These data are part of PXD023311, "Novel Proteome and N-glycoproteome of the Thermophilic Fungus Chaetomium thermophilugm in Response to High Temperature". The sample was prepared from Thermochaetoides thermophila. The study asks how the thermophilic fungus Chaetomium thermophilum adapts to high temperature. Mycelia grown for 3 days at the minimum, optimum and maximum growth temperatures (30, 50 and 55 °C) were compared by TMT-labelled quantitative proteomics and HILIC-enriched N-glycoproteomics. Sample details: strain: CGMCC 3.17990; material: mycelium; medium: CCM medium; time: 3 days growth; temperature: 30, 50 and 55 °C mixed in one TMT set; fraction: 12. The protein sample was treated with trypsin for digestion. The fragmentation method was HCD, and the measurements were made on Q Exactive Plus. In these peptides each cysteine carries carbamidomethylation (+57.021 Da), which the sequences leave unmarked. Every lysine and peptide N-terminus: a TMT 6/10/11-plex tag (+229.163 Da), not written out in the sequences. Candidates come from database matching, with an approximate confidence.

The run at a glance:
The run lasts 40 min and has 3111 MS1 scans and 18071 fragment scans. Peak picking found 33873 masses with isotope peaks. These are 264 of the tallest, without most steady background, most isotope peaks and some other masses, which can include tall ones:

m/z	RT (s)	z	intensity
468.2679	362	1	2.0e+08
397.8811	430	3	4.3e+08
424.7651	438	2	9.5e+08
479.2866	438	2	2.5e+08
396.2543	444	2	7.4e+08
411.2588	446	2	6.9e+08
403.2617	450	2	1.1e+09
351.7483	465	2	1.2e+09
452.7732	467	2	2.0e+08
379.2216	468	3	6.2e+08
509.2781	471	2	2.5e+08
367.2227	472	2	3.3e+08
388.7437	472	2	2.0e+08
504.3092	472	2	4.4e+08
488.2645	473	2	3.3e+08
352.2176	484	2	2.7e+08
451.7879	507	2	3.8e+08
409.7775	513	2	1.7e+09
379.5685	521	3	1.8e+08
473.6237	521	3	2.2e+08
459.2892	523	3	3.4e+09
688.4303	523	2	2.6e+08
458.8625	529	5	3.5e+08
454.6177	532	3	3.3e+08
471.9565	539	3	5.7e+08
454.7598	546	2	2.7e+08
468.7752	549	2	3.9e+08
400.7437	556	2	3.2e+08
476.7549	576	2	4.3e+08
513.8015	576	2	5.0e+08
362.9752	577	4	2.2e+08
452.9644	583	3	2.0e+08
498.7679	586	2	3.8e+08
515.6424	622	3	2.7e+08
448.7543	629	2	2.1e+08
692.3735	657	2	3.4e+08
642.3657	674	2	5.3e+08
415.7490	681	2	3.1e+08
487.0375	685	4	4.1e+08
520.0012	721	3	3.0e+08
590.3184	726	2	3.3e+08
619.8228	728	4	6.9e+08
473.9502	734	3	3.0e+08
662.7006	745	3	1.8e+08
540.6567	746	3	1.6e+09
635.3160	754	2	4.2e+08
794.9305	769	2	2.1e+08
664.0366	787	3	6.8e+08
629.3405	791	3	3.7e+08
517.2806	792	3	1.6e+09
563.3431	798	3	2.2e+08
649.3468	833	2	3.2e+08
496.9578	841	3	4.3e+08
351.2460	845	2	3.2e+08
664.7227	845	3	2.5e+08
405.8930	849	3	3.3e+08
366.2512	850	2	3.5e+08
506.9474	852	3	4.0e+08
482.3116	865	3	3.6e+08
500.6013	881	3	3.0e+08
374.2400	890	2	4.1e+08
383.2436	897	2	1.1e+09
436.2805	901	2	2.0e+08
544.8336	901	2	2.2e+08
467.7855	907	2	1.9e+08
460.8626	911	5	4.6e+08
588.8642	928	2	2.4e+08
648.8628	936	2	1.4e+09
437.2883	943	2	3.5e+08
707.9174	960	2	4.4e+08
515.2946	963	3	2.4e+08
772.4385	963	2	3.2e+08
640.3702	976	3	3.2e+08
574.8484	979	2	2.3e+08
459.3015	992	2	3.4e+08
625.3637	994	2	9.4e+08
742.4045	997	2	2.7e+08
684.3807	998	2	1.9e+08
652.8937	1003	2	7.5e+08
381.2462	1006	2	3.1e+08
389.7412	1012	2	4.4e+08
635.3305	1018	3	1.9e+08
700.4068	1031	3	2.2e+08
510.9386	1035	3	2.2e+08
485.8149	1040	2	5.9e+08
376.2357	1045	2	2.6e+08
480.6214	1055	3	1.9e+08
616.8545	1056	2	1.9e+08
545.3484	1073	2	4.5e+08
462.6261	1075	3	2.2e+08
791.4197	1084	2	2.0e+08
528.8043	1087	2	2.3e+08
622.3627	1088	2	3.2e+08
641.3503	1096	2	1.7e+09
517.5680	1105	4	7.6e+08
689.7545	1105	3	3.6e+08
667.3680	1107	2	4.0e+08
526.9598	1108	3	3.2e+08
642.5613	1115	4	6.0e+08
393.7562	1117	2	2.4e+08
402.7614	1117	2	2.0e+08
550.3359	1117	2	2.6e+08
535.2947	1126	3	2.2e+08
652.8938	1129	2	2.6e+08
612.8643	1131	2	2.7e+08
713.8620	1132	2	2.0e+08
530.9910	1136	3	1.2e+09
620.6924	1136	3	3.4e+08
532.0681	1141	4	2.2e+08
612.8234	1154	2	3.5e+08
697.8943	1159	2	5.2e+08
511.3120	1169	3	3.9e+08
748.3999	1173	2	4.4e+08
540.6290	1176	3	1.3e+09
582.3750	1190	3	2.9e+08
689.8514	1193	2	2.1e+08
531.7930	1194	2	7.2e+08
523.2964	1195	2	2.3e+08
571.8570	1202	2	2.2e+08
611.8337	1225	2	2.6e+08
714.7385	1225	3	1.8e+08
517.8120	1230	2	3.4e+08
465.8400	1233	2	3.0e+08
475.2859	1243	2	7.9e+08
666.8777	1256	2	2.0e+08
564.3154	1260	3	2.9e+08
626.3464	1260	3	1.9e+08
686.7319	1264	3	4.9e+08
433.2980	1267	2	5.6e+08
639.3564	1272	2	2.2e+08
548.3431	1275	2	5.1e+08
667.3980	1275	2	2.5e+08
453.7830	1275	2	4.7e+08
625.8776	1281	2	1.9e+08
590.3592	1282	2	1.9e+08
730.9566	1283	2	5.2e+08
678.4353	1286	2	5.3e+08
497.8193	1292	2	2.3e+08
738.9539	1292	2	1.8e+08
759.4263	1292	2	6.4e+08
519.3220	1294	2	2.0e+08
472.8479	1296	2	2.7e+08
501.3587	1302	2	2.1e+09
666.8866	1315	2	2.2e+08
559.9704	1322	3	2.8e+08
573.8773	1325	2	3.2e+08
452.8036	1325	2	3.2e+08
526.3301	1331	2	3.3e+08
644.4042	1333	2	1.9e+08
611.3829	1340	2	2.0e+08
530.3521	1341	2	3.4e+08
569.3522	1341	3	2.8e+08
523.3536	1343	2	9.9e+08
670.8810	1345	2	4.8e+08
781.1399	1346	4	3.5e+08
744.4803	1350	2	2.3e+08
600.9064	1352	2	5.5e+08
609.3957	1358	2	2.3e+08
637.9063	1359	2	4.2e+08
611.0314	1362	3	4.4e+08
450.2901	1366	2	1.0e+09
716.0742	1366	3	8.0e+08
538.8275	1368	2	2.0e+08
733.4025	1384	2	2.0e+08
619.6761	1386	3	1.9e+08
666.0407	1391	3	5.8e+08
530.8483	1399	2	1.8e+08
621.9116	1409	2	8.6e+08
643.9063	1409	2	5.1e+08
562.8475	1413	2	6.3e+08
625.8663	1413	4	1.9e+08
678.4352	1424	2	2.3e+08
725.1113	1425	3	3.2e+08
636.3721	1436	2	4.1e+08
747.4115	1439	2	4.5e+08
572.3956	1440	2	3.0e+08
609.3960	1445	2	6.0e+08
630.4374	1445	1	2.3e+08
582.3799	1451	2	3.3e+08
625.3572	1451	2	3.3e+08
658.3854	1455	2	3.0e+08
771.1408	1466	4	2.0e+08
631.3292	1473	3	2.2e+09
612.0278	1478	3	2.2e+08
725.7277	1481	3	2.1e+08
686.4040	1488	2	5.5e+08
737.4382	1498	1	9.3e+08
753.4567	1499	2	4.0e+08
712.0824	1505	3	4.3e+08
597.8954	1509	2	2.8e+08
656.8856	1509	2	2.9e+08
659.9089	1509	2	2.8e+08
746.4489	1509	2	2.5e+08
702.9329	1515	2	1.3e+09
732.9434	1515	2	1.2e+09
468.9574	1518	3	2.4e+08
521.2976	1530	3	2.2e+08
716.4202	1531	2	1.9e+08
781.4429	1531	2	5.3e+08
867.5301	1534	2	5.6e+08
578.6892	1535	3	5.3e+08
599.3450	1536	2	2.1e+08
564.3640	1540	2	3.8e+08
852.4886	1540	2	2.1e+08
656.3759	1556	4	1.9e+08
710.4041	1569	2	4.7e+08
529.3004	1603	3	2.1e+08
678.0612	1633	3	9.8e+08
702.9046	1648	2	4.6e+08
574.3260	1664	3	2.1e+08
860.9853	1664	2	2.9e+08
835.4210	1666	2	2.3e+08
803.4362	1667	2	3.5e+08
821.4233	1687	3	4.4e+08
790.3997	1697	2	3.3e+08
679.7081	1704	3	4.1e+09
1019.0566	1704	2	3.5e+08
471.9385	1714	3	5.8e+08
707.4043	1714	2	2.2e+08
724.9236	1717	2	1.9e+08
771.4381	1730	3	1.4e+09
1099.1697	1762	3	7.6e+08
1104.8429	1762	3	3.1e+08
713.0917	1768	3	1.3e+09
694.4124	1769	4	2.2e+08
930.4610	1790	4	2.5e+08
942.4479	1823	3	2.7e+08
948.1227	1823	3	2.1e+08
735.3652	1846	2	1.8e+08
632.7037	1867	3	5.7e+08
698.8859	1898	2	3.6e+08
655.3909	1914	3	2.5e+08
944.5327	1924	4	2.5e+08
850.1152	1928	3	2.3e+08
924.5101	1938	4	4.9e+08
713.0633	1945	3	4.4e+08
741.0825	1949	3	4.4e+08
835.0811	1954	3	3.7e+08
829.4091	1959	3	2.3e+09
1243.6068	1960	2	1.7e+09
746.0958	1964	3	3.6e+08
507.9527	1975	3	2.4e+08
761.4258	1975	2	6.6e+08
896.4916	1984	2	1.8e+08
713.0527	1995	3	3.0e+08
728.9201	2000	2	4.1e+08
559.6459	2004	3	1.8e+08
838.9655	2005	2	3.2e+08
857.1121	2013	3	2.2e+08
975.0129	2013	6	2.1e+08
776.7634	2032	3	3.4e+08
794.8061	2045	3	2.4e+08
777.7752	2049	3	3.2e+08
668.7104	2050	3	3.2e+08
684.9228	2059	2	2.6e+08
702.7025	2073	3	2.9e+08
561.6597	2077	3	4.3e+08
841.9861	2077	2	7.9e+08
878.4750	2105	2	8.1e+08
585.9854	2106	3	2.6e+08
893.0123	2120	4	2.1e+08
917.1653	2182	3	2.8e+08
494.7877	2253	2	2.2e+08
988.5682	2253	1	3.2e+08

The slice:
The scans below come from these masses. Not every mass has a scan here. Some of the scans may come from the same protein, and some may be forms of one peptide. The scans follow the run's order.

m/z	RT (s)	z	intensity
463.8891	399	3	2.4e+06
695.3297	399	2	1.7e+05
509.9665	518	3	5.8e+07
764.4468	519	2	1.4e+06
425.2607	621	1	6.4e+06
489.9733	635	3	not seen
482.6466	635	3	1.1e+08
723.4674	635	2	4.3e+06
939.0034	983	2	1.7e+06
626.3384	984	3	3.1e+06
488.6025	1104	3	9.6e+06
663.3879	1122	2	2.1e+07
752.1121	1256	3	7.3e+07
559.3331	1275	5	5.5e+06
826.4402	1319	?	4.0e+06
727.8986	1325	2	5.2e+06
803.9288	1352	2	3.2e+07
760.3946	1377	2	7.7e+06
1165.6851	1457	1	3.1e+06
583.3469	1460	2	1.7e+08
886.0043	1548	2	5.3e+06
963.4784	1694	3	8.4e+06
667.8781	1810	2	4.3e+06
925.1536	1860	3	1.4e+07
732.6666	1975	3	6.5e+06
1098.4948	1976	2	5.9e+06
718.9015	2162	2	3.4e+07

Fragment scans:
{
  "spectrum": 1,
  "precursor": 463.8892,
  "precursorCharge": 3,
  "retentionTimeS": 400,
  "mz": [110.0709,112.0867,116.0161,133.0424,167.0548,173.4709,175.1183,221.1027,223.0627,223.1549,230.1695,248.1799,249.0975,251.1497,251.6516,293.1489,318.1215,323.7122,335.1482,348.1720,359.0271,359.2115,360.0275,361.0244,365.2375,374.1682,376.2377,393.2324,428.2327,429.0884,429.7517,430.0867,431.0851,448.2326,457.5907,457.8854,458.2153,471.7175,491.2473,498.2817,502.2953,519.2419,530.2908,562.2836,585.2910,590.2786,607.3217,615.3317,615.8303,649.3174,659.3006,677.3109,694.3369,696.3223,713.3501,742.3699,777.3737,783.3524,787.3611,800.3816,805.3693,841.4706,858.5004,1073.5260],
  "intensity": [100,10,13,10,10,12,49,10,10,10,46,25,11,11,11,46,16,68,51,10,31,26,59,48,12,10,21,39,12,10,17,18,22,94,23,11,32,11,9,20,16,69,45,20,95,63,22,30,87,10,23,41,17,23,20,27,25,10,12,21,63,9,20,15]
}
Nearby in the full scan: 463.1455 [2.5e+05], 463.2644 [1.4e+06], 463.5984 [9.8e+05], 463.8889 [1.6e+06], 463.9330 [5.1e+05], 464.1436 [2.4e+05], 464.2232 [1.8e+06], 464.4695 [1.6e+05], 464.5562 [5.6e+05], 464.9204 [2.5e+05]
ID: ECASQHICR (prob. 99%)
Protein: Protein kinase domain-containing protein (CTHT_0070670, G0SHN5, Chaetomium thermophilum)
Matched peaks: 110.0709 is immonium H | 112.0867 is immonium R-NH3 | 133.0424 is immonium C(cam) | 175.1183 is y(1) | 223.1549 is HI-CO internal | 230.1695 is cleaved tag | 251.1497 is HI internal | 293.1489 is y(4) 2+ | 318.1215 is y(2)-NH3 | 335.1482 is y(2) | 359.2115 is b(1) | 448.2326 is y(3) | 457.8854 is parent-H2O 3+ | 458.2153 is parent-NH3 3+ | 471.7175 is b(6) 2+ | 491.2473 is a(2) | 519.2419 is b(2) | 562.2836 is a(3) | 585.2910 is y(4) | 590.2786 is b(3) | 649.3174 is a(4) | 659.3006 is b(4)-H2O | 677.3109 is b(4) | 696.3223 is y(5)-NH3 | 713.3501 is y(5) | 777.3737 is a(5) | 783.3524 is y(6)-NH3 | 787.3611 is b(5)-H2O | 800.3816 is y(6) | 805.3693 is b(5)

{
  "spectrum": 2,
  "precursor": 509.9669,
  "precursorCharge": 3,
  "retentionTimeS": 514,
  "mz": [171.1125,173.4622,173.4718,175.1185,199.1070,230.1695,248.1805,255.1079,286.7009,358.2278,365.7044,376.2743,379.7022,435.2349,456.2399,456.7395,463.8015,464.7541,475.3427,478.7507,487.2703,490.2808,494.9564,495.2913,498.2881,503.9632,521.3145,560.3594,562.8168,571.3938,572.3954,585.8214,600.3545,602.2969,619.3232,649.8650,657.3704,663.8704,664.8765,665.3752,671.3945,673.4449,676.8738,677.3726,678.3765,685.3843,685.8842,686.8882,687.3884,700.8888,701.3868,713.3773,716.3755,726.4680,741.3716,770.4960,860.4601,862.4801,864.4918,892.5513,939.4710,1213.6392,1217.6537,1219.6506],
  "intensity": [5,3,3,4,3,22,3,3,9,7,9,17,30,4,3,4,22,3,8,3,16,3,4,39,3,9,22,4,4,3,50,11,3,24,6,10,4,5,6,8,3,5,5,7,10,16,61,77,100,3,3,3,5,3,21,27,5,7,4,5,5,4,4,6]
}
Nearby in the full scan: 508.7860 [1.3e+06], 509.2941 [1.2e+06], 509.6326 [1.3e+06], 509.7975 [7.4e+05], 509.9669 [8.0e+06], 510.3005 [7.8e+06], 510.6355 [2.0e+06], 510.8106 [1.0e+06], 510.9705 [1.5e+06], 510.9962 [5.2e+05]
ID: QEDRPTPVK (prob. 99%)
Protein: Putative actin binding protein (CTHT_0059400, G0SER2, Chaetomium thermophilum)
Matched peaks: 230.1695 is cleaved tag | 286.7009 is y(3) 2+ | 358.2278 is b(1) | 376.2743 is y(1) | 379.7022 is b(4) 2+ | 463.8015 is y(6) 2+ | 475.3427 is y(2) | 478.7507 is b(6) 2+ | 487.2703 is b(2) | 503.9632 is parent-H2O 3+ | 521.3145 is y(7) 2+ | 572.3954 is y(3) | 602.2969 is b(3) | 673.4449 is y(4) | 741.3716 is b(4)-NH3 | 770.4960 is y(5) | 939.4710 is b(6)-NH3

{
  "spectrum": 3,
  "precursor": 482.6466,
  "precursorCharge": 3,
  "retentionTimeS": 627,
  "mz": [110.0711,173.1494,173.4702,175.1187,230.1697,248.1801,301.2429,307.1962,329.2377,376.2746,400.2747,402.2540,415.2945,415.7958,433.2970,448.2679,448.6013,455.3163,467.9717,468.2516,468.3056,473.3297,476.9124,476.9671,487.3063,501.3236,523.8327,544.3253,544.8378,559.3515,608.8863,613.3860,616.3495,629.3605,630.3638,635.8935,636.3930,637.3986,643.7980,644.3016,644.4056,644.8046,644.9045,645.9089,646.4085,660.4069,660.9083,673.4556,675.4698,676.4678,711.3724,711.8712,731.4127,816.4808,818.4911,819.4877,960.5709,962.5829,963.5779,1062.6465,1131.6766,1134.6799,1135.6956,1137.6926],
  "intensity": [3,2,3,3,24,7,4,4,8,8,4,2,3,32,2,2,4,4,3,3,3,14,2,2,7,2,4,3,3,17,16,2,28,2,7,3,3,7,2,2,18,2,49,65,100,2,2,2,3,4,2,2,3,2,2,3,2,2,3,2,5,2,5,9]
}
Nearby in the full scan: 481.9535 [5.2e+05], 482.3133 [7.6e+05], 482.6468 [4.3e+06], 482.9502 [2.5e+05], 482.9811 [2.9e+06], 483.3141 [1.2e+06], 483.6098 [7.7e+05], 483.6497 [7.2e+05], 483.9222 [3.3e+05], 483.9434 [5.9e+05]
ID: VATDKPK (prob. 99%)
Protein: UDP-galactopyranose mutase-like protein (CTHT_0002740, G0RZF1, Chaetomium thermophilum)
Matched peaks: 230.1697 is cleaved tag | 301.2429 is a(1) | 329.2377 is b(1) | 376.2746 is y(1) | 400.2747 is b(2) | 415.7958 is y(3) 2+ | 455.3163 is y(2)-H2O | 473.3297 is y(2) | 476.9671 is parent-NH3 3+ | 487.3063 is b(5) 2+ | 501.3236 is b(3) | 523.8327 is y(5) 2+ | 559.3515 is y(6) 2+ | 616.3495 is b(4)

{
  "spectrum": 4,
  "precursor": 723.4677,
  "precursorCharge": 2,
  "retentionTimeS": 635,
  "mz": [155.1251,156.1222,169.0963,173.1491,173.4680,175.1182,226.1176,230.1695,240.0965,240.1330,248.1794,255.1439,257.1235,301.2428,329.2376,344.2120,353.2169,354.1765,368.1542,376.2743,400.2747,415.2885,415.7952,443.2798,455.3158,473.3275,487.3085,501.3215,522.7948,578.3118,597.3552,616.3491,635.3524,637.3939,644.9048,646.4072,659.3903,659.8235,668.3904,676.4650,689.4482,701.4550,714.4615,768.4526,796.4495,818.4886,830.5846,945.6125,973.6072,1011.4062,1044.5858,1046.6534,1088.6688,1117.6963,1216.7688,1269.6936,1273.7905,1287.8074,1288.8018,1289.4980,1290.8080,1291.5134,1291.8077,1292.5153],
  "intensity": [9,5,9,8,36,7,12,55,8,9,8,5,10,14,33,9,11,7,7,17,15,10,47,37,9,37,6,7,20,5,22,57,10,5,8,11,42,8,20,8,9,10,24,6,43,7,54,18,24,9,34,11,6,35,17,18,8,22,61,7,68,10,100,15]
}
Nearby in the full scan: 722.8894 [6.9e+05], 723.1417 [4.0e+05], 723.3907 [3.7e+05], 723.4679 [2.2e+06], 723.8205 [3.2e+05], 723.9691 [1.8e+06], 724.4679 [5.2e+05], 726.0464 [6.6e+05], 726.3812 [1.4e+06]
The same neutral mass as scan 3, at another charge and at about the same time. Recurring here: that scan's b(1), b(2), b(3), b(4), b(5) 2+, y(1) and y(2).
ID: VATDKPK (prob. 99%)
Protein: UDP-galactopyranose mutase-like protein (CTHT_0002740, G0RZF1, Chaetomium thermophilum)
Matched peaks: 230.1695 is cleaved tag | 301.2428 is a(1) | 329.2376 is b(1) | 376.2743 is y(1) | 400.2747 is b(2) | 455.3158 is y(2)-H2O | 473.3275 is y(2) | 487.3085 is b(5) 2+ | 501.3215 is b(3) | 616.3491 is b(4) | 714.4615 is parent-H2O 2+ | 830.5846 is y(3) | 945.6125 is y(4) | 973.6072 is b(5) | 1046.6534 is y(5) | 1117.6963 is y(6)

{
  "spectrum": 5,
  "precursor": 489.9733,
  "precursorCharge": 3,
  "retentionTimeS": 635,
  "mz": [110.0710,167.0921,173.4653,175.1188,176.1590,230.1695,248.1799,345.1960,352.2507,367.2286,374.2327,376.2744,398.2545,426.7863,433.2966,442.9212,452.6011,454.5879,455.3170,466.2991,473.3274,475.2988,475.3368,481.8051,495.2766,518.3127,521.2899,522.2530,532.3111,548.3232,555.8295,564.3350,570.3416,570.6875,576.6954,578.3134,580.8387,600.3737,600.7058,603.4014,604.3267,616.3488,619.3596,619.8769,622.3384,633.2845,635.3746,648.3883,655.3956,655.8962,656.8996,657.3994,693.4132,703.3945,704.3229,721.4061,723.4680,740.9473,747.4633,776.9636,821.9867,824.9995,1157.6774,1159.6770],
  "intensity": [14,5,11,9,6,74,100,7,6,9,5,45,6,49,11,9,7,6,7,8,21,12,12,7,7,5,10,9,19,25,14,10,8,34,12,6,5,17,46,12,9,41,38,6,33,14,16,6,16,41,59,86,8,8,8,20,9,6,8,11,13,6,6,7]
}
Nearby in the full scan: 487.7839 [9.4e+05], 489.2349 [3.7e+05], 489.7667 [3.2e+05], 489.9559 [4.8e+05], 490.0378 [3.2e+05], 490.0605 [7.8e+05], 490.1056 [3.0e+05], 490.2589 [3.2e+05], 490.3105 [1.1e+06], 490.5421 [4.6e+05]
ID: no confident match

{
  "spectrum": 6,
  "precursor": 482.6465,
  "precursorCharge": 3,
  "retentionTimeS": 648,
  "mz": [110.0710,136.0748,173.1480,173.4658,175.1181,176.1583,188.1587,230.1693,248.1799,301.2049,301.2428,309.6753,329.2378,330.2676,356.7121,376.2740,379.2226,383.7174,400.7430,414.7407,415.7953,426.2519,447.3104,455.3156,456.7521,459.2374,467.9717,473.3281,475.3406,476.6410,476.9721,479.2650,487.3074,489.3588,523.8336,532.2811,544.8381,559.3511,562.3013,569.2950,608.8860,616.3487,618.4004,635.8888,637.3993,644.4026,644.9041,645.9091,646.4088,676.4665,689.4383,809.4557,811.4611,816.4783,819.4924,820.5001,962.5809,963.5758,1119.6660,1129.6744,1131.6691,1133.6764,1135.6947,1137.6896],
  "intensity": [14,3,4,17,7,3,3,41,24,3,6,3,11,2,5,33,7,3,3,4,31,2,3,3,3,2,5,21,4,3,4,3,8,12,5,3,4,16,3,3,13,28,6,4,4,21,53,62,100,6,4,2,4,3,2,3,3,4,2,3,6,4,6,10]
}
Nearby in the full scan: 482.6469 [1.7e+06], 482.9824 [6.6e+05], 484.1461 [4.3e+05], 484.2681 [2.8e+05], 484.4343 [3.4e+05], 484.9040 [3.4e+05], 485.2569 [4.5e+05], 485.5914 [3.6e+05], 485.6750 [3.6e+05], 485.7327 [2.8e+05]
Same precursor as scan 3 and at about the same time. Recurring here: that scan's b(1), b(4), b(5) 2+, y(1), y(2), y(3) 2+, y(5) 2+ and y(6) 2+.
ID: VATDKPK (prob. 95%)
Protein: UDP-galactopyranose mutase-like protein (CTHT_0002740, G0RZF1, Chaetomium thermophilum)
Matched peaks: 230.1693 is cleaved tag | 301.2428 is a(1) | 329.2378 is b(1) | 376.2740 is y(1) | 415.7953 is y(3) 2+ | 455.3156 is y(2)-H2O | 473.3281 is y(2) | 476.6410 is parent-H2O 3+ | 476.9721 is parent-NH3 3+ | 487.3074 is b(5) 2+ | 523.8336 is y(5) 2+ | 559.3511 is y(6) 2+ | 616.3487 is b(4)

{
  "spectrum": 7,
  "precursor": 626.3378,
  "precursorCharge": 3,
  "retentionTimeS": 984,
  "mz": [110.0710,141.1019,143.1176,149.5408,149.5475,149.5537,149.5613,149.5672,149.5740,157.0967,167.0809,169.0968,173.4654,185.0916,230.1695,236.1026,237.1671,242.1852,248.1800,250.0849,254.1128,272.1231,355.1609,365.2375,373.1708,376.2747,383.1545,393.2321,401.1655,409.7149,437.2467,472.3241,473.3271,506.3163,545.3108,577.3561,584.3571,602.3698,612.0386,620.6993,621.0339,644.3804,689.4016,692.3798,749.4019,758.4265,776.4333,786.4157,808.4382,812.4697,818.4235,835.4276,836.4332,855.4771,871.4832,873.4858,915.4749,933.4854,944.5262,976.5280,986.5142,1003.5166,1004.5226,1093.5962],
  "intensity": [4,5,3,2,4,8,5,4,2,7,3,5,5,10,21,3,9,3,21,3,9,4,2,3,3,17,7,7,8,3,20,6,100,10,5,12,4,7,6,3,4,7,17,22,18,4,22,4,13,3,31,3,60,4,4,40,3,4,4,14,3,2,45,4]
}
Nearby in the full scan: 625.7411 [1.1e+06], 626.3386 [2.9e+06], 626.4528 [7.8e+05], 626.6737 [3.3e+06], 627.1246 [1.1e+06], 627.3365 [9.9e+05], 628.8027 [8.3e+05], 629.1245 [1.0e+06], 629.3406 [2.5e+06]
ID: YLADGSPAPSSEPK (prob. 99%)
Protein: UDP-galactopyranose mutase-like protein (CTHT_0002740, G0RZF1, Chaetomium thermophilum)
Matched peaks: 141.1019 is PA-CO internal | 157.0967 is SP-CO internal | 167.0809 is SP-H2O internal | 169.0968 is PA internal | 185.0916 is SP internal | 230.1695 is cleaved tag | 237.1671 is y(2) 2+ | 254.1128 is PSS-H2O internal | 272.1231 is PSS internal | 365.2375 is a(1) | 376.2747 is y(1) | 393.2321 is b(1) | 401.1655 is PSSE internal | 437.2467 is y(6) 2+ | 473.3271 is y(2) | 506.3163 is b(2) | 577.3561 is b(3) | 584.3571 is y(3)-H2O | 602.3698 is y(3) | 689.4016 is y(4) | 692.3798 is b(4) | 749.4019 is b(5) | 758.4265 is y(5)-H2O | 776.4333 is y(5) | 808.4382 is a(6) | 818.4235 is b(6)-H2O | 836.4332 is b(6) | 855.4771 is y(6)-H2O | 873.4858 is y(6) | 915.4749 is b(7)-H2O | 933.4854 is b(7) | 944.5262 is y(7) | 976.5280 is a(8) | 986.5142 is b(8)-H2O | 1004.5226 is b(8)

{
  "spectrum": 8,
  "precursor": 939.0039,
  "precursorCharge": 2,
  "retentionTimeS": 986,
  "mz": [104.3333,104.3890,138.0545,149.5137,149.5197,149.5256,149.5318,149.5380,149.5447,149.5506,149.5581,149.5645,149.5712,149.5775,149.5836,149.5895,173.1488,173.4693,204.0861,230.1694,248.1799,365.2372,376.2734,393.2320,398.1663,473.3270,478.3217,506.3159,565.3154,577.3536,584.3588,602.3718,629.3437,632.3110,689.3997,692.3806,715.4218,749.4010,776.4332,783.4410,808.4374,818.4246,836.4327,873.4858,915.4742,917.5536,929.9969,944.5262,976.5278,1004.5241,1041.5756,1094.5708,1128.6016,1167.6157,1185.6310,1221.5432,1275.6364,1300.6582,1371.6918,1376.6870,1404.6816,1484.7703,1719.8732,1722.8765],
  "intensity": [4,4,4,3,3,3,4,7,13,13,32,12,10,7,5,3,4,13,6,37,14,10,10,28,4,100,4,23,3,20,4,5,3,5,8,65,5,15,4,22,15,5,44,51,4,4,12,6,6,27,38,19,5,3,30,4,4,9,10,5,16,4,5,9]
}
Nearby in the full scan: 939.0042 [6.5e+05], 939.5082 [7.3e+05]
The same neutral mass as scan 7, in a different charge state and at about the same time. Recurring here: scan 7's b(8), y(1), y(2), y(3), y(4), y(5), y(6) and y(7).
ID: YLADGSPAPSSEPK (prob. 99%)
Protein: UDP-galactopyranose mutase-like protein (CTHT_0002740, G0RZF1, Chaetomium thermophilum)
Matched peaks: 230.1694 is cleaved tag | 365.2372 is a(1) | 376.2734 is y(1) | 393.2320 is b(1) | 473.3270 is y(2) | 478.3217 is a(2) | 506.3159 is b(2) | 577.3536 is b(3) | 584.3588 is y(3)-H2O | 602.3718 is y(3) | 689.3997 is y(4) | 692.3806 is b(4) | 749.4010 is b(5) | 776.4332 is y(5) | 808.4374 is a(6) | 818.4246 is b(6)-H2O | 836.4327 is b(6) | 873.4858 is y(6) | 915.4742 is b(7)-H2O | 929.9969 is parent-H2O 2+ | 944.5262 is y(7) | 976.5278 is a(8) | 1004.5241 is b(8) | 1041.5756 is y(8) | 1128.6016 is y(9) | 1167.6157 is y(10)-H2O | 1185.6310 is y(10) | 1275.6364 is b(11) | 1300.6582 is y(11) | 1371.6918 is y(12) | 1376.6870 is a(12) | 1404.6816 is b(12) | 1484.7703 is y(13)

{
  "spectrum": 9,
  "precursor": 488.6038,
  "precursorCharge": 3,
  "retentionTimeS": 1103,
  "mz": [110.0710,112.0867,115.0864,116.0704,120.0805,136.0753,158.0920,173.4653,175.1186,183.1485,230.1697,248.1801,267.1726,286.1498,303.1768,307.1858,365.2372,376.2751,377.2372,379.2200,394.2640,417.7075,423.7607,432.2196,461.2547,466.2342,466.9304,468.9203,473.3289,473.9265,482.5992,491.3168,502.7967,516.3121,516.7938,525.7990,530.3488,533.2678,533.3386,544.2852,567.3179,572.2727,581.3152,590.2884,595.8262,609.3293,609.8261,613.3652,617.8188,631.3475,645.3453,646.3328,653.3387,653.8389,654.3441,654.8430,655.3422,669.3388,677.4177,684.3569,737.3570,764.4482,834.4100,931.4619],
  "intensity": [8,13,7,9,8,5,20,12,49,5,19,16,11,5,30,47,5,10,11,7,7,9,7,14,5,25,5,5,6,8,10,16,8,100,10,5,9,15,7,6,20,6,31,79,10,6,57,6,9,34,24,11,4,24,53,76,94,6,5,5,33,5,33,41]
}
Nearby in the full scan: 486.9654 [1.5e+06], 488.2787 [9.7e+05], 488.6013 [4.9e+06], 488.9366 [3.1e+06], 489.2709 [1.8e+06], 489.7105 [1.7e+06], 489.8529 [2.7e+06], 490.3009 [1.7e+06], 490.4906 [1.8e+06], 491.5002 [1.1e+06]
ID: FRPPFGTEGAR (prob. 99%)
Protein: Hydrolase-like protein (CTHT_0039210, G0S3X4, Chaetomium thermophilum)
Matched peaks: 112.0867 is immonium R-NH3 | 120.0805 is immonium F | 158.0920 is y(1)-NH3 | 175.1186 is y(1) | 230.1697 is cleaved tag | 267.1726 is b(2) 2+ | 286.1498 is y(3)-NH3 | 303.1768 is y(3) | 307.1858 is b(3)-NH3 2+ | 377.2372 is b(1) | 417.7075 is y(8) 2+ | 432.2196 is y(4) | 466.2342 is y(9) 2+ | 482.5992 is parent-H2O 3+ | 516.3121 is b(2)-NH3 | 516.7938 is b(7) 2+ | 533.2678 is y(5) | 533.3386 is b(2) | 544.2852 is y(10) 2+ | 572.2727 is y(6)-H2O | 581.3152 is b(8) 2+ | 590.2884 is y(6) | 609.8261 is b(9) 2+ | 613.3652 is b(3)-NH3 | 645.3453 is b(10) 2+ | 737.3570 is y(7) | 834.4100 is y(8) | 931.4619 is y(9)

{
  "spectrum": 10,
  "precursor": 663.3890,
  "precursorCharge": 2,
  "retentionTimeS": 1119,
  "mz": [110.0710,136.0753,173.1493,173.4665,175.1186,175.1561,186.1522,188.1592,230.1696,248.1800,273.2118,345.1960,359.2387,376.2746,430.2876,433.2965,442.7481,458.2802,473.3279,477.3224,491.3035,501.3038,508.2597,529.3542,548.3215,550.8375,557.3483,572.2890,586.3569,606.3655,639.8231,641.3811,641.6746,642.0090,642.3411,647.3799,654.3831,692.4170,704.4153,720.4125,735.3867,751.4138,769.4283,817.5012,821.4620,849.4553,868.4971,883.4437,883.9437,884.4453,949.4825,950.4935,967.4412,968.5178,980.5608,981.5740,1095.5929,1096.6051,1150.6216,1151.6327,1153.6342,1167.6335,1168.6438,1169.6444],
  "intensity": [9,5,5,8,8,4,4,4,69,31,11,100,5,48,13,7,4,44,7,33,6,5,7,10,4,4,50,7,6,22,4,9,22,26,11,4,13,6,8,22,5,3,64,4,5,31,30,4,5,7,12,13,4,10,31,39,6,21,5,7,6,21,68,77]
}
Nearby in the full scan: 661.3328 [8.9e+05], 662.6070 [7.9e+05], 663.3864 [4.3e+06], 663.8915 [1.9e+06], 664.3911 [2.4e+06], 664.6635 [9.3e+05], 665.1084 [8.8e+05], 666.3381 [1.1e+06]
ID: DLVYETK (prob. 99%)
Protein: Uncharacterized protein (CTHT_0000880, G0RYX1, Chaetomium thermophilum)
Matched peaks: 136.0753 is immonium Y | 230.1696 is cleaved tag | 345.1960 is b(1) | 376.2746 is y(1) | 430.2876 is a(2) | 458.2802 is b(2) | 477.3224 is y(2) | 529.3542 is a(3) | 557.3483 is b(3) | 606.3655 is y(3) | 654.3831 is parent-H2O 2+ | 692.4170 is a(4) | 720.4125 is b(4) | 751.4138 is y(4)-H2O | 769.4283 is y(4) | 821.4620 is a(5) | 849.4553 is b(5) | 868.4971 is y(5) | 950.4935 is b(6) | 981.5740 is y(6)

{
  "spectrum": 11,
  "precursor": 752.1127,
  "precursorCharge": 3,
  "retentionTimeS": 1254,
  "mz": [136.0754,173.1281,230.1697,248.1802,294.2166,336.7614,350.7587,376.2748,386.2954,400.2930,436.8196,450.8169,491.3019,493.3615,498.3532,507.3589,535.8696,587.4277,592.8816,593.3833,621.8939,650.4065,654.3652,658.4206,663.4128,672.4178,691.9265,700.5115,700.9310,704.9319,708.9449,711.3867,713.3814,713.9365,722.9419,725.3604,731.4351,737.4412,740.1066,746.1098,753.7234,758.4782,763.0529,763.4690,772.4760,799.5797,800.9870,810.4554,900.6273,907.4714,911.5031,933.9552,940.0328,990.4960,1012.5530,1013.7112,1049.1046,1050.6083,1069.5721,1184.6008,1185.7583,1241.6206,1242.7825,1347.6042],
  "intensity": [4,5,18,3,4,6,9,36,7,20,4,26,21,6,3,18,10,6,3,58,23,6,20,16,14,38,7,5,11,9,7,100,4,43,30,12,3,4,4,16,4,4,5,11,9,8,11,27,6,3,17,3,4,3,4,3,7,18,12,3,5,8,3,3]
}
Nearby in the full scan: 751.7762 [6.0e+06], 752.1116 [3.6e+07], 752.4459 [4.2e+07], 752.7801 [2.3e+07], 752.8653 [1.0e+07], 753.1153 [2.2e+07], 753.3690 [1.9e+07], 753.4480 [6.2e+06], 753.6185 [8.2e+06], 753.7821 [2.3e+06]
ID: KIVTLGDGTTVGYDK (prob. 99%)
Protein: UDP-galactopyranose mutase-like protein (CTHT_0002740, G0RZF1, Chaetomium thermophilum)
Matched peaks: 136.0754 is immonium Y | 230.1697 is cleaved tag | 294.2166 is b(1) 2+ | 350.7587 is b(2) 2+ | 376.2748 is y(1) | 400.2930 is b(3) 2+ | 450.8169 is b(4) 2+ | 491.3019 is y(2) | 498.3532 is b(5)-H2O 2+ | 507.3589 is b(5) 2+ | 535.8696 is b(6) 2+ | 587.4277 is b(1) | 593.3833 is b(7) 2+ | 621.8939 is b(8) 2+ | 654.3652 is y(3) | 663.4128 is b(9)-H2O 2+ | 672.4178 is b(9) 2+ | 700.5115 is b(2) | 711.3867 is y(4) | 713.9365 is b(10)-H2O 2+ | 722.9419 is b(10) 2+ | 746.1098 is parent-H2O 3+ | 763.4690 is b(11)-H2O 2+ | 772.4760 is b(11) 2+ | 799.5797 is b(3) | 800.9870 is b(12) 2+ | 810.4554 is y(5) | 900.6273 is b(4) | 911.5031 is y(6) | 940.0328 is b(14) 2+ | 1012.5530 is y(7) | 1013.7112 is b(5) | 1069.5721 is y(8) | 1184.6008 is y(9) | 1185.7583 is b(7) | 1241.6206 is y(10) | 1242.7825 is b(8)

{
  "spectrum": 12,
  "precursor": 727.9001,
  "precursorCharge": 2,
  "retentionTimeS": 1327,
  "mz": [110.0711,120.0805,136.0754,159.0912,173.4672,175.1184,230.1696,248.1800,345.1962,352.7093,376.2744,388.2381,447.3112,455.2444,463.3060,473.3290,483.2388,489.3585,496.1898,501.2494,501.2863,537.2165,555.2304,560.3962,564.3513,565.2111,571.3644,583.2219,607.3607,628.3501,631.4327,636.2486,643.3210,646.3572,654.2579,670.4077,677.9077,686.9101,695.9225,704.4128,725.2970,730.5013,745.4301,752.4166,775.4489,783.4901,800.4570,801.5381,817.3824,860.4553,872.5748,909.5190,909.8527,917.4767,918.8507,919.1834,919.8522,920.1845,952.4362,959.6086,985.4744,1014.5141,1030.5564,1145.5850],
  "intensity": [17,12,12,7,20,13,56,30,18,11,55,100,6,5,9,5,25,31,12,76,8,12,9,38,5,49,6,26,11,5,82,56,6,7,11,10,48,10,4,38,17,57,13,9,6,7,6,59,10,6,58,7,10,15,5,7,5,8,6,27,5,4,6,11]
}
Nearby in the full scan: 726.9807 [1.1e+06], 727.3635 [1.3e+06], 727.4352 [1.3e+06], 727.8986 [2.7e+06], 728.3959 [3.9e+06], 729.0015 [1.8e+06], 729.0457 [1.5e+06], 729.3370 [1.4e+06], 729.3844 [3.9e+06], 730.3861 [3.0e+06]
ID: no reliable match

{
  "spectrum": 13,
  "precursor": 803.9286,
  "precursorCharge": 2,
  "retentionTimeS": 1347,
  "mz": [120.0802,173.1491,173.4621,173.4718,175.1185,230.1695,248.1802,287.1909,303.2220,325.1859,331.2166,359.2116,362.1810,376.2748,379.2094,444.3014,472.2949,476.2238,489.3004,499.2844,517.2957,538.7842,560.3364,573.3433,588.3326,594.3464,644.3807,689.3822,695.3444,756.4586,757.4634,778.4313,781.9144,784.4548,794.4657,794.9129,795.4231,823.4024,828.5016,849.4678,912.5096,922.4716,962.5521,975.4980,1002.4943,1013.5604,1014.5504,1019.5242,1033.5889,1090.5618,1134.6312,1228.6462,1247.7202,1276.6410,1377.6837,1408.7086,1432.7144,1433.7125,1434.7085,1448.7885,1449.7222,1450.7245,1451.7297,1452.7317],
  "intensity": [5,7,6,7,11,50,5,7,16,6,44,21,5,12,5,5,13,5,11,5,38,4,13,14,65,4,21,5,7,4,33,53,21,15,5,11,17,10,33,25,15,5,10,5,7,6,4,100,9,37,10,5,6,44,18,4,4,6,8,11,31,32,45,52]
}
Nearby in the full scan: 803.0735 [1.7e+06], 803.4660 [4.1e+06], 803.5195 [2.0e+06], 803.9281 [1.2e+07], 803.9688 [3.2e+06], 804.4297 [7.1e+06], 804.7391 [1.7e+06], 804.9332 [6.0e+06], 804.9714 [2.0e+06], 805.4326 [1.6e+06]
ID: TWAPVQTTNFGR (prob. 99%)
Protein: Putative actin binding protein (CTHT_0059400, G0SER2, Chaetomium thermophilum)
Matched peaks: 120.0802 is immonium F | 175.1185 is y(1) | 230.1695 is cleaved tag | 303.2220 is a(1) | 325.1859 is PVQ internal | 331.2166 is b(1) | 362.1810 is y(3)-NH3 | 379.2094 is y(3) | 476.2238 is y(4)-NH3 | 489.3004 is a(2) | 499.2844 is b(2)-H2O | 517.2957 is b(2) | 560.3364 is a(3) | 588.3326 is b(3) | 695.3444 is y(6) | 756.4586 is a(5) | 784.4548 is b(5) | 823.4024 is y(7) | 912.5096 is b(6) | 922.4716 is y(8) | 1002.4943 is y(9)-NH3 | 1013.5604 is b(7) | 1019.5242 is y(9) | 1090.5618 is y(10) | 1228.6462 is b(9) | 1276.6410 is y(11)

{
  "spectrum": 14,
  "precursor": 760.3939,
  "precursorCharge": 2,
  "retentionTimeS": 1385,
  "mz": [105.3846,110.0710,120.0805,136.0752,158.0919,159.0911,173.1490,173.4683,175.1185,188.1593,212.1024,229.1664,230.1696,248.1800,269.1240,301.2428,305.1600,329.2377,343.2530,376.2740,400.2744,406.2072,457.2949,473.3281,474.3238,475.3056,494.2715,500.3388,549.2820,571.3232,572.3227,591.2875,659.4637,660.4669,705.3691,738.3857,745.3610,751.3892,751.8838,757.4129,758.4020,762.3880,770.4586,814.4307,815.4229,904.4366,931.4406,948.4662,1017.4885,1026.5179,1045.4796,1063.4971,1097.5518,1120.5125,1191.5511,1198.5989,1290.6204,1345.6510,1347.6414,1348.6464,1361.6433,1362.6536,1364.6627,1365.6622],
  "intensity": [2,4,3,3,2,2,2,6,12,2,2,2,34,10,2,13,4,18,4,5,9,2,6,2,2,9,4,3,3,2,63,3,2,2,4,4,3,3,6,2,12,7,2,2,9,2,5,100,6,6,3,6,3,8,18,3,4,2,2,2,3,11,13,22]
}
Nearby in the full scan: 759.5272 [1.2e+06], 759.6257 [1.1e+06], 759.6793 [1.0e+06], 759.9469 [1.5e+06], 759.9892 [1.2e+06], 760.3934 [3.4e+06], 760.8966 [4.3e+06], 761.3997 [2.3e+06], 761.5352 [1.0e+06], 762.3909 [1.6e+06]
ID: VAGN(+0.98)WGPNATFR (prob. 99%)
Protein: UDP-galactopyranose mutase-like protein (CTHT_0002740, G0RZF1, Chaetomium thermophilum)
Matched peaks: 120.0805 is immonium F | 158.0919 is y(1)-NH3 | 159.0911 is immonium W | 175.1185 is y(1) | 212.1024 is PN internal | 230.1696 is cleaved tag | 269.1240 is GPN internal | 301.2428 is a(1) | 305.1600 is y(2)-NH3 | 329.2377 is b(1) | 400.2744 is b(2) | 406.2072 is y(3)-NH3 | 457.2949 is b(3) | 494.2715 is y(4) | 572.3227 is b(4) | 591.2875 is y(5)-NH3 | 705.3691 is y(6) | 745.3610 is y(7)-NH3 | 751.3892 is parent-H2O 2+ | 751.8838 is parent-NH3 2+ | 758.4020 is b(5) | 762.3880 is y(7) | 815.4229 is b(6) | 931.4406 is y(8)-NH3 | 948.4662 is y(8) | 1026.5179 is b(8) | 1045.4796 is y(9)-H2O | 1063.4971 is y(9) | 1097.5518 is b(9) | 1120.5125 is y(10) | 1191.5511 is y(11) | 1198.5989 is b(10)

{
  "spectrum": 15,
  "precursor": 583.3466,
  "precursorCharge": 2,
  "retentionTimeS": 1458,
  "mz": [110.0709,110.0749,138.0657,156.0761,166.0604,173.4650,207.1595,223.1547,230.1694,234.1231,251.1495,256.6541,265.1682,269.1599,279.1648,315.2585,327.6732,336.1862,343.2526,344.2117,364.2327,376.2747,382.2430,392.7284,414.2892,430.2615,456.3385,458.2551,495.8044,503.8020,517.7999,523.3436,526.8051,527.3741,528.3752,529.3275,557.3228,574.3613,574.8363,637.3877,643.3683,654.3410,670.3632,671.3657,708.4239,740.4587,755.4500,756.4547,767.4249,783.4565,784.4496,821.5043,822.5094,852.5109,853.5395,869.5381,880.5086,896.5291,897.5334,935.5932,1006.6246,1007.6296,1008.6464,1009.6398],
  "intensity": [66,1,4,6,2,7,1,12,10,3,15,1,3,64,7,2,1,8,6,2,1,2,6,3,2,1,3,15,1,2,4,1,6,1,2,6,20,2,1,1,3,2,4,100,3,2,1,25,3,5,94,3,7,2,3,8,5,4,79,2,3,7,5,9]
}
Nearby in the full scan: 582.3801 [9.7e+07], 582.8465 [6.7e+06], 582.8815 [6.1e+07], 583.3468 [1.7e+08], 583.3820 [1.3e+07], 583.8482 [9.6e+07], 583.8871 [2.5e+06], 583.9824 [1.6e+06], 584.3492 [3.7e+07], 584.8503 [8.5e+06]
ID: NNVNILHI (prob. 99%)
Protein: Carboxylic ester hydrolase (CTHT_0020750, G0S3E7, Chaetomium thermophilum)
Matched peaks: 110.0709 is immonium H | 230.1694 is cleaved tag | 251.1495 is y(2)-H2O | 269.1599 is y(2) | 344.2117 is b(1) | 364.2327 is y(3)-H2O | 382.2430 is y(3) | 430.2615 is a(2) | 458.2551 is b(2) | 517.7999 is b(7) 2+ | 529.3275 is a(3) | 557.3228 is b(3) | 574.8363 is parent-NH3 2+ | 643.3683 is a(4) | 654.3410 is b(4)-NH3 | 671.3657 is b(4) | 756.4547 is a(5) | 767.4249 is b(5)-NH3 | 784.4496 is b(5) | 869.5381 is a(6) | 880.5086 is b(6)-NH3 | 897.5334 is b(6)

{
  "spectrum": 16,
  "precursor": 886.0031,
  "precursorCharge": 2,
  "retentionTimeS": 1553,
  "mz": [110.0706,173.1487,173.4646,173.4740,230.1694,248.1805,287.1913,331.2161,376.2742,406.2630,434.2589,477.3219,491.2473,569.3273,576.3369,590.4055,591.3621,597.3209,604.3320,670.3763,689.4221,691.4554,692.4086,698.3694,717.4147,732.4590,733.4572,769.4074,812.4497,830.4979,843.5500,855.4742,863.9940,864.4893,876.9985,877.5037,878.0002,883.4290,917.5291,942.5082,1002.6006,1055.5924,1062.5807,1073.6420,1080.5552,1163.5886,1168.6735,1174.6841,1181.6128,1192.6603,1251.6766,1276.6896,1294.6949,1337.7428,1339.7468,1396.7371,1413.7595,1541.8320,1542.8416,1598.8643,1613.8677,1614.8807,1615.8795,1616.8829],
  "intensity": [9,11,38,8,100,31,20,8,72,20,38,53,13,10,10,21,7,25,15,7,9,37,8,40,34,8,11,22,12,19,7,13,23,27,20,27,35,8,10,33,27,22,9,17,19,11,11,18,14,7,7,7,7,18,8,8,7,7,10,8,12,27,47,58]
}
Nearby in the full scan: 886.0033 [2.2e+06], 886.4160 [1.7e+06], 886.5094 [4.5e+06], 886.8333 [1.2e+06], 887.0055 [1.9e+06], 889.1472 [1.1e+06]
ID: GFYTADPVTLTK (prob. 99%)
Protein: Hydrolase-like protein (CTHT_0039210, G0S3X4, Chaetomium thermophilum)
Matched peaks: 230.1694 is cleaved tag | 287.1913 is b(1) | 376.2742 is y(1) | 406.2630 is a(2) | 434.2589 is b(2) | 477.3219 is y(2) | 569.3273 is a(3) | 590.4055 is y(3) | 597.3209 is b(3) | 670.3763 is a(4) | 691.4554 is y(4) | 698.3694 is b(4) | 769.4074 is b(5) | 876.9985 is parent-H2O 2+ | 877.5037 is parent-H2O 2+ iso1 | 878.0002 is parent-H2O 2+ iso2 | 1002.6006 is y(7) | 1073.6420 is y(8) | 1080.5552 is b(8) | 1163.5886 is b(9)-H2O | 1174.6841 is y(9) | 1181.6128 is b(9) | 1294.6949 is b(10) | 1337.7428 is y(10)

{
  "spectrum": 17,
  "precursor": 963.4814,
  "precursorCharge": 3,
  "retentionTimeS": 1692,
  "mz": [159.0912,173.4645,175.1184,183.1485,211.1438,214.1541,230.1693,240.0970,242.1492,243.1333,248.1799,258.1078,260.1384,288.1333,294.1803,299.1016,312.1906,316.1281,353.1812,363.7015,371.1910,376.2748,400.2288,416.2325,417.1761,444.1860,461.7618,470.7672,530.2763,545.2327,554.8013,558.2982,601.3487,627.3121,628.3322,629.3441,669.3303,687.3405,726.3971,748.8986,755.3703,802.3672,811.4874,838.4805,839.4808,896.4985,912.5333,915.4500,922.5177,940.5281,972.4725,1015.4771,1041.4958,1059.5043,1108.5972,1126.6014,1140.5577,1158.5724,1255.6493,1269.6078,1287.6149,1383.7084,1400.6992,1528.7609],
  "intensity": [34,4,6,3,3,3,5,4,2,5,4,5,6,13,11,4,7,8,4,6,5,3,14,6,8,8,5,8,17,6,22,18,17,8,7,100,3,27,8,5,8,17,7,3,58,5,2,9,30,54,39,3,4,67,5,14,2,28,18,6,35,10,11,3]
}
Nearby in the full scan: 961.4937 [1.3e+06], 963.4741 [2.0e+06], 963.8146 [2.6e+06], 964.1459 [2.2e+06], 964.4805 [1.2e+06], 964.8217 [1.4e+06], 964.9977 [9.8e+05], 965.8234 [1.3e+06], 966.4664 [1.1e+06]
ID: unknown

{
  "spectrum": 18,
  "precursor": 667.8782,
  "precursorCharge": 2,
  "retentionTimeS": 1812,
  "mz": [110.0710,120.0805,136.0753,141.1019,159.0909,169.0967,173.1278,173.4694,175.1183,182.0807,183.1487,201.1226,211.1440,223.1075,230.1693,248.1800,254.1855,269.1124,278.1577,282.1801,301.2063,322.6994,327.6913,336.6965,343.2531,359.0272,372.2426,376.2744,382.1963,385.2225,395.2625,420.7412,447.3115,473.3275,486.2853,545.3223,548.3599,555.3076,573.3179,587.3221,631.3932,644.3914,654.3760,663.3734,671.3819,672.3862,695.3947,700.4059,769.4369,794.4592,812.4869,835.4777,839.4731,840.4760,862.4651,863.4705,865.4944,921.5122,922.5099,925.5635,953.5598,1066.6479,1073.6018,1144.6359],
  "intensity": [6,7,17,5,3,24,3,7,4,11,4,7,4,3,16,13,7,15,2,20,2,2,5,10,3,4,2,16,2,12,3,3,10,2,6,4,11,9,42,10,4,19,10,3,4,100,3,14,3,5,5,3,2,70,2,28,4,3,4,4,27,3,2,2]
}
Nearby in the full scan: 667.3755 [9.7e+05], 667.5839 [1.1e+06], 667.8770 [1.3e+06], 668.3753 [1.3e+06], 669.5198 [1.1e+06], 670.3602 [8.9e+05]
ID: AANSVPAILSY (prob. 99%)
Protein: Carboxylic ester hydrolase (CTHT_0020750, G0S3E7, Chaetomium thermophilum)
Matched peaks: 136.0753 is immonium Y | 141.1019 is PA-CO internal | 169.0967 is PA internal | 173.1278 is LS-CO internal | 182.0807 is y(1) | 201.1226 is LS internal | 230.1693 is cleaved tag | 269.1124 is y(2) | 282.1801 is PAI internal | 301.2063 is b(1) | 372.2426 is b(2) | 382.1963 is y(3) | 395.2625 is PAIL internal | 486.2853 is b(3) | 545.3223 is a(4) | 555.3076 is b(4)-H2O | 573.3179 is b(4) | 644.3914 is a(5) | 654.3760 is b(5)-H2O | 663.3734 is y(6) | 672.3862 is b(5) | 769.4369 is b(6) | 840.4760 is b(7) | 925.5635 is a(8) | 953.5598 is b(8) | 1066.6479 is b(9)

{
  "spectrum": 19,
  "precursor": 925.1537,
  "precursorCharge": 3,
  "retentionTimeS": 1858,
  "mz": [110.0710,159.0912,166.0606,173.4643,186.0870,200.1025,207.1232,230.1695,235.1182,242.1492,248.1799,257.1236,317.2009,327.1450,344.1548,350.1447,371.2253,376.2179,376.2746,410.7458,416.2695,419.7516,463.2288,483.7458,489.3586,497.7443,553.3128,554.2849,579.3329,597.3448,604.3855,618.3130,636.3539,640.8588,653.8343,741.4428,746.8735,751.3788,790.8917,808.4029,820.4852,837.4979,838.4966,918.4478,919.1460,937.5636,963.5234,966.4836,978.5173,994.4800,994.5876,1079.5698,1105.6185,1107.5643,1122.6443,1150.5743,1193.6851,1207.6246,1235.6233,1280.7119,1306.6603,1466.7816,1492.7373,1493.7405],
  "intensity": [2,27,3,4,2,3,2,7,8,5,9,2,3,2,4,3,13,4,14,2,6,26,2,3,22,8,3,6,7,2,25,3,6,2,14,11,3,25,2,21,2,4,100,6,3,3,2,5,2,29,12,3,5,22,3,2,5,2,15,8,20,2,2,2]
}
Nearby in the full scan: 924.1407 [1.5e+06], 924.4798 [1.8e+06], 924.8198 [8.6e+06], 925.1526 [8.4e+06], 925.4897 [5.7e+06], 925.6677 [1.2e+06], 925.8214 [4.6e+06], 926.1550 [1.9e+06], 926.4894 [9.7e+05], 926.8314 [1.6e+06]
ID: SVYGN(+0.98)GWLQAWSAQGVPHDIK with an M+1 precursor (prob. 90%)
Protein: Carboxylic ester hydrolase (CTHT_0019650, G0S349, Chaetomium thermophilum)
Matched peaks: 110.0710 is immonium H | 159.0912 is immonium W | 186.0870 is QG internal | 200.1025 is QA internal | 207.1232 is PH-CO internal | 230.1695 is cleaved tag | 235.1182 is PH internal | 242.1492 is LQ internal | 257.1236 is AQG internal | 317.2009 is b(1) | 344.1548 is SAQG internal | 350.1447 is PHD internal | 371.2253 is y(4) 2+ | 376.2746 is y(1) | 410.7458 is y(5)-H2O 2+ | 416.2695 is b(2) | 419.7516 is y(5) 2+ | 463.2288 is PHDI internal | 489.3586 is y(2) | 553.3128 is y(8)-NH3 2+ | 579.3329 is b(3) | 597.3448 is y(9) 2+ | 604.3855 is y(3) | 636.3539 is b(4) | 640.8588 is y(10) 2+ | 741.4428 is y(4) | 751.3788 is b(5) | 808.4029 is b(6) | 820.4852 is y(5)-H2O | 838.4966 is y(5) | 919.1460 is parent-NH3 3+ | 937.5636 is y(6) | 966.4836 is a(7) | 994.4800 is b(7) | 994.5876 is y(7) | 1079.5698 is a(8) | 1105.6185 is y(8)-NH3 | 1107.5643 is b(8) | 1122.6443 is y(8) | 1193.6851 is y(9) | 1207.6246 is a(9) | 1235.6233 is b(9) | 1280.7119 is y(10) | 1306.6603 is b(10) | 1466.7816 is y(11) | 1492.7373 is b(11) | 1493.7405 is b(11) iso1

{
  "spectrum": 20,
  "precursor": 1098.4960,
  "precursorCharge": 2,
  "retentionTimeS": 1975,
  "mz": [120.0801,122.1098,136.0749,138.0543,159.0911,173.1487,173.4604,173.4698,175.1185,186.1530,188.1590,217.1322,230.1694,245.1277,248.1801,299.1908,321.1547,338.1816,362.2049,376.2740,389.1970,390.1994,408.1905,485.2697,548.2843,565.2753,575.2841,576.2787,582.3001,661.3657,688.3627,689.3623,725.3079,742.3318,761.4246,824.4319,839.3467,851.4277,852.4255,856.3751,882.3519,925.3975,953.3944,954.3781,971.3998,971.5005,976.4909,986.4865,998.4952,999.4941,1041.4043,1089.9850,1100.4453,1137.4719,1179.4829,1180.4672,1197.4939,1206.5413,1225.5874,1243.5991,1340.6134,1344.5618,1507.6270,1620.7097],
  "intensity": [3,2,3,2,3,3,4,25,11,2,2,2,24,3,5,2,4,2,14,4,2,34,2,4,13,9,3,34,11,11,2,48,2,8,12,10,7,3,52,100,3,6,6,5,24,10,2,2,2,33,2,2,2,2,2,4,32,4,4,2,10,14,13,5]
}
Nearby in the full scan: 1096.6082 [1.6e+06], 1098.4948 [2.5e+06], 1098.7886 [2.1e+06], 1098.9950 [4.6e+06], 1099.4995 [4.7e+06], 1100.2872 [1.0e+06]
ID: CWLYFPEN(+0.98)NCPFYR (prob. 99%)
Protein: UDP-galactopyranose mutase-like protein (CTHT_0002740, G0RZF1, Chaetomium thermophilum)
Matched peaks: 120.0801 is immonium F | 136.0749 is immonium Y | 159.0911 is immonium W | 175.1185 is y(1) | 217.1322 is FP-CO internal | 230.1694 is cleaved tag | 245.1277 is FP internal | 321.1547 is y(2)-NH3 | 338.1816 is y(2) | 362.2049 is a(1) | 390.1994 is b(1) | 408.1905 is YFP internal | 548.2843 is a(2) | 565.2753 is y(4)-NH3 | 576.2787 is b(2) | 582.3001 is y(4) | 661.3657 is a(3) | 689.3623 is b(3) | 725.3079 is y(5)-NH3 | 742.3318 is y(5) | 824.4319 is a(4) | 839.3467 is y(6)-NH3 | 852.4255 is b(4) | 856.3751 is y(6) | 954.3781 is y(7)-NH3 | 971.3998 is y(7) | 971.5005 is a(5) | 999.4941 is b(5) | 1089.9850 is parent-NH3 2+ | 1100.4453 is y(8) | 1179.4829 is y(9)-H2O | 1180.4672 is y(9)-NH3 | 1197.4939 is y(9) | 1225.5874 is b(7) | 1340.6134 is b(8) | 1344.5618 is y(10) | 1507.6270 is y(11) | 1620.7097 is y(12)

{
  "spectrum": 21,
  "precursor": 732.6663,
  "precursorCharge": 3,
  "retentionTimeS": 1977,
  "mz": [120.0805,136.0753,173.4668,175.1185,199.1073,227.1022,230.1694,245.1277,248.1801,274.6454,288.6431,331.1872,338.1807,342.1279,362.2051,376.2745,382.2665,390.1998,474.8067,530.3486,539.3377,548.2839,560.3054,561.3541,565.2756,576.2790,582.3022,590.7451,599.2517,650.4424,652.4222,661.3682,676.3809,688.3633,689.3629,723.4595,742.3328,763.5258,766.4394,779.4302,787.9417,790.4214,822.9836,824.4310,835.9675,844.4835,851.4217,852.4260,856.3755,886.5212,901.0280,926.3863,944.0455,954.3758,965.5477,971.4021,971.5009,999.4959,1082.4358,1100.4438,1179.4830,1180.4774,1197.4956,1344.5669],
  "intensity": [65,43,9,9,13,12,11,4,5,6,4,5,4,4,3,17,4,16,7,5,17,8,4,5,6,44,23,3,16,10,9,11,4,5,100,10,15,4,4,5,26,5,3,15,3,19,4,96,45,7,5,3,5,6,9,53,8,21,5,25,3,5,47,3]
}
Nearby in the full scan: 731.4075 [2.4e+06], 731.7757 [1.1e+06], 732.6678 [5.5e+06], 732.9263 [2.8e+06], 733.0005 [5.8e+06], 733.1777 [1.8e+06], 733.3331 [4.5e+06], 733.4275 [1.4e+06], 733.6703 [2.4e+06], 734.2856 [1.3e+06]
The same neutral mass as scan 20, at another charge and at about the same time. Shared peaks include that scan's y(2), y(4), y(5), y(6), y(7), y(8), y(9) and y(10).
ID: CWLYFPEN(+0.98)NCPFYR (prob. 98%)
Protein: UDP-galactopyranose mutase-like protein (CTHT_0002740, G0RZF1, Chaetomium thermophilum)
Matched peaks: 120.0805 is immonium F | 136.0753 is immonium Y | 175.1185 is y(1) | 199.1073 is PE-CO internal | 227.1022 is PE internal | 230.1694 is cleaved tag | 245.1277 is FP internal | 338.1807 is y(2) | 342.1279 is PEN(+0.98) internal | 362.2051 is a(1) | 390.1998 is b(1) | 548.2839 is a(2) | 565.2756 is y(4)-NH3 | 576.2790 is b(2) | 582.3022 is y(4) | 599.2517 is y(9) 2+ | 661.3682 is a(3) | 689.3629 is b(3) | 742.3328 is y(5) | 824.4310 is a(4) | 852.4260 is b(4) | 856.3755 is y(6) | 954.3758 is y(7)-NH3 | 971.4021 is y(7) | 971.5009 is a(5) | 999.4959 is b(5) | 1082.4358 is y(8)-H2O | 1100.4438 is y(8) | 1179.4830 is y(9)-H2O | 1180.4774 is y(9)-NH3 | 1197.4956 is y(9) | 1344.5669 is y(10)

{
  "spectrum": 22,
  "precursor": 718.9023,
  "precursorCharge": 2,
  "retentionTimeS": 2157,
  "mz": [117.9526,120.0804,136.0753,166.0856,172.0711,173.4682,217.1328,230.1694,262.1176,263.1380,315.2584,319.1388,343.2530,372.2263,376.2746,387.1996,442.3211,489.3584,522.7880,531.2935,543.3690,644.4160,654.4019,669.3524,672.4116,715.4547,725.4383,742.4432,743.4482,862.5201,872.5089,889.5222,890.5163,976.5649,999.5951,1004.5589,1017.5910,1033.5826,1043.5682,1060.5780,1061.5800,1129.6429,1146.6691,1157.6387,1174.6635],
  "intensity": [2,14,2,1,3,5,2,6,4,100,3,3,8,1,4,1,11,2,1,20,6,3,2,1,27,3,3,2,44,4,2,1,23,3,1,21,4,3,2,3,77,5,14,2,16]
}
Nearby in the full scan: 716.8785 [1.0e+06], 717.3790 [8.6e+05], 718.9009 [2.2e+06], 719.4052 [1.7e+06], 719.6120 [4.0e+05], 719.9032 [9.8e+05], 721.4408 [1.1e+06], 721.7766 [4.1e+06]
ID: IVTEAFNGIPF (prob. 99%)
Protein: Carboxylic ester hydrolase (CTHT_0020750, G0S3E7, Chaetomium thermophilum)
Matched peaks: 120.0804 is immonium F | 166.0856 is y(1) | 172.0711 is NG internal | 230.1694 is cleaved tag | 262.1176 is FN internal | 263.1380 is y(2) | 315.2584 is a(1) | 319.1388 is FNG internal | 343.2530 is b(1) | 442.3211 is b(2) | 543.3690 is b(3) | 644.4160 is a(4) | 654.4019 is b(4)-H2O | 672.4116 is b(4) | 715.4547 is a(5) | 725.4383 is b(5)-H2O | 743.4482 is b(5) | 862.5201 is a(6) | 872.5089 is b(6)-H2O | 890.5163 is b(6) | 976.5649 is a(7) | 1004.5589 is b(7) | 1033.5826 is a(8) | 1043.5682 is b(8)-H2O | 1061.5800 is b(8) | 1146.6691 is a(9) | 1157.6387 is b(9)-NH3 | 1174.6635 is b(9)

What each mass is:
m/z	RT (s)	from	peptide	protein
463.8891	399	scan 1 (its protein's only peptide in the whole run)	ECASQHICR	Protein kinase domain-containing protein (G0SHN5) (rests on one peptide)
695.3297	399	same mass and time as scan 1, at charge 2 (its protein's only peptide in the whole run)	ECASQHICR	Protein kinase domain-containing protein (G0SHN5) (rests on one peptide)
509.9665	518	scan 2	QEDRPTPVK	Putative actin binding protein (G0SER2)
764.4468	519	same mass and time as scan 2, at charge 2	QEDRPTPVK	Putative actin binding protein (G0SER2)
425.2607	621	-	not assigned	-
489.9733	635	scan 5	not assigned	-
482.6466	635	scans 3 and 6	VATDKPK	UDP-galactopyranose mutase-like protein (G0RZF1)
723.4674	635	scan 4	VATDKPK	UDP-galactopyranose mutase-like protein (G0RZF1)
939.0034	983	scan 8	YLADGSPAPSSEPK	UDP-galactopyranose mutase-like protein (G0RZF1)
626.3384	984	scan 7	YLADGSPAPSSEPK	UDP-galactopyranose mutase-like protein (G0RZF1)
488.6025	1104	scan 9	FRPPFGTEGAR	Hydrolase-like protein (G0S3X4)
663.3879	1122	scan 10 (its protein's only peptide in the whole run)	DLVYETK	Uncharacterized protein (G0RYX1) (rests on one peptide)
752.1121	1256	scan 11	KIVTLGDGTTVGYDK	UDP-galactopyranose mutase-like protein (G0RZF1)
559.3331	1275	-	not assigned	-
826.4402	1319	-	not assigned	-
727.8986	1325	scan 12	not assigned	-
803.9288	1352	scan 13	TWAPVQTTNFGR	Putative actin binding protein (G0SER2)
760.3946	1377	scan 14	VAGN(+0.98)WGPNATFR	UDP-galactopyranose mutase-like protein (G0RZF1)
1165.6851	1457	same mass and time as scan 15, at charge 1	NNVNILHI	Carboxylic ester hydrolase (G0S3E7)
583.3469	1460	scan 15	NNVNILHI	Carboxylic ester hydrolase (G0S3E7)
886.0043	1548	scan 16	GFYTADPVTLTK	Hydrolase-like protein (G0S3X4)
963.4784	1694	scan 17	not assigned	-
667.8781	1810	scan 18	AANSVPAILSY	Carboxylic ester hydrolase (G0S3E7)
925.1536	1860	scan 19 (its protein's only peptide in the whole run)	SVYGN(+0.98)GWLQAWSAQGVPHDIK with an M+1 precursor	Carboxylic ester hydrolase (G0S349) (rests on one peptide)
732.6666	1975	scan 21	CWLYFPEN(+0.98)NCPFYR	UDP-galactopyranose mutase-like protein (G0RZF1)
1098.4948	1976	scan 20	CWLYFPEN(+0.98)NCPFYR	UDP-galactopyranose mutase-like protein (G0RZF1)
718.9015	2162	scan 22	IVTEAFNGIPF	Carboxylic ester hydrolase (G0S3E7)

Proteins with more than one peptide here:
- Scans 2 and 13: 2 peptides of Putative actin binding protein (CTHT_0059400, G0SER2, Chaetomium thermophilum). These scans cover residues 283-291 and 436-447 of its 789 residues.
- Scans 3, 4, 6, 7, 8, 11, 14, 20 and 21: 5 peptides of UDP-galactopyranose mutase-like protein (CTHT_0002740, G0RZF1, Chaetomium thermophilum). These scans cover residues 132-138, 198-209, 248-262, 312-325 and 348-361 of its 515 residues.
- Scans 9 and 16: 2 peptides of Hydrolase-like protein (CTHT_0039210, G0S3X4, Chaetomium thermophilum). These scans cover residues 544-555 and 688-698 of its 792 residues.
- Scans 15, 18 and 22: 3 peptides of Carboxylic ester hydrolase (CTHT_0020750, G0S3E7, Chaetomium thermophilum). These scans cover residues 49-59, 319-329 and 569-576 of its 576 residues.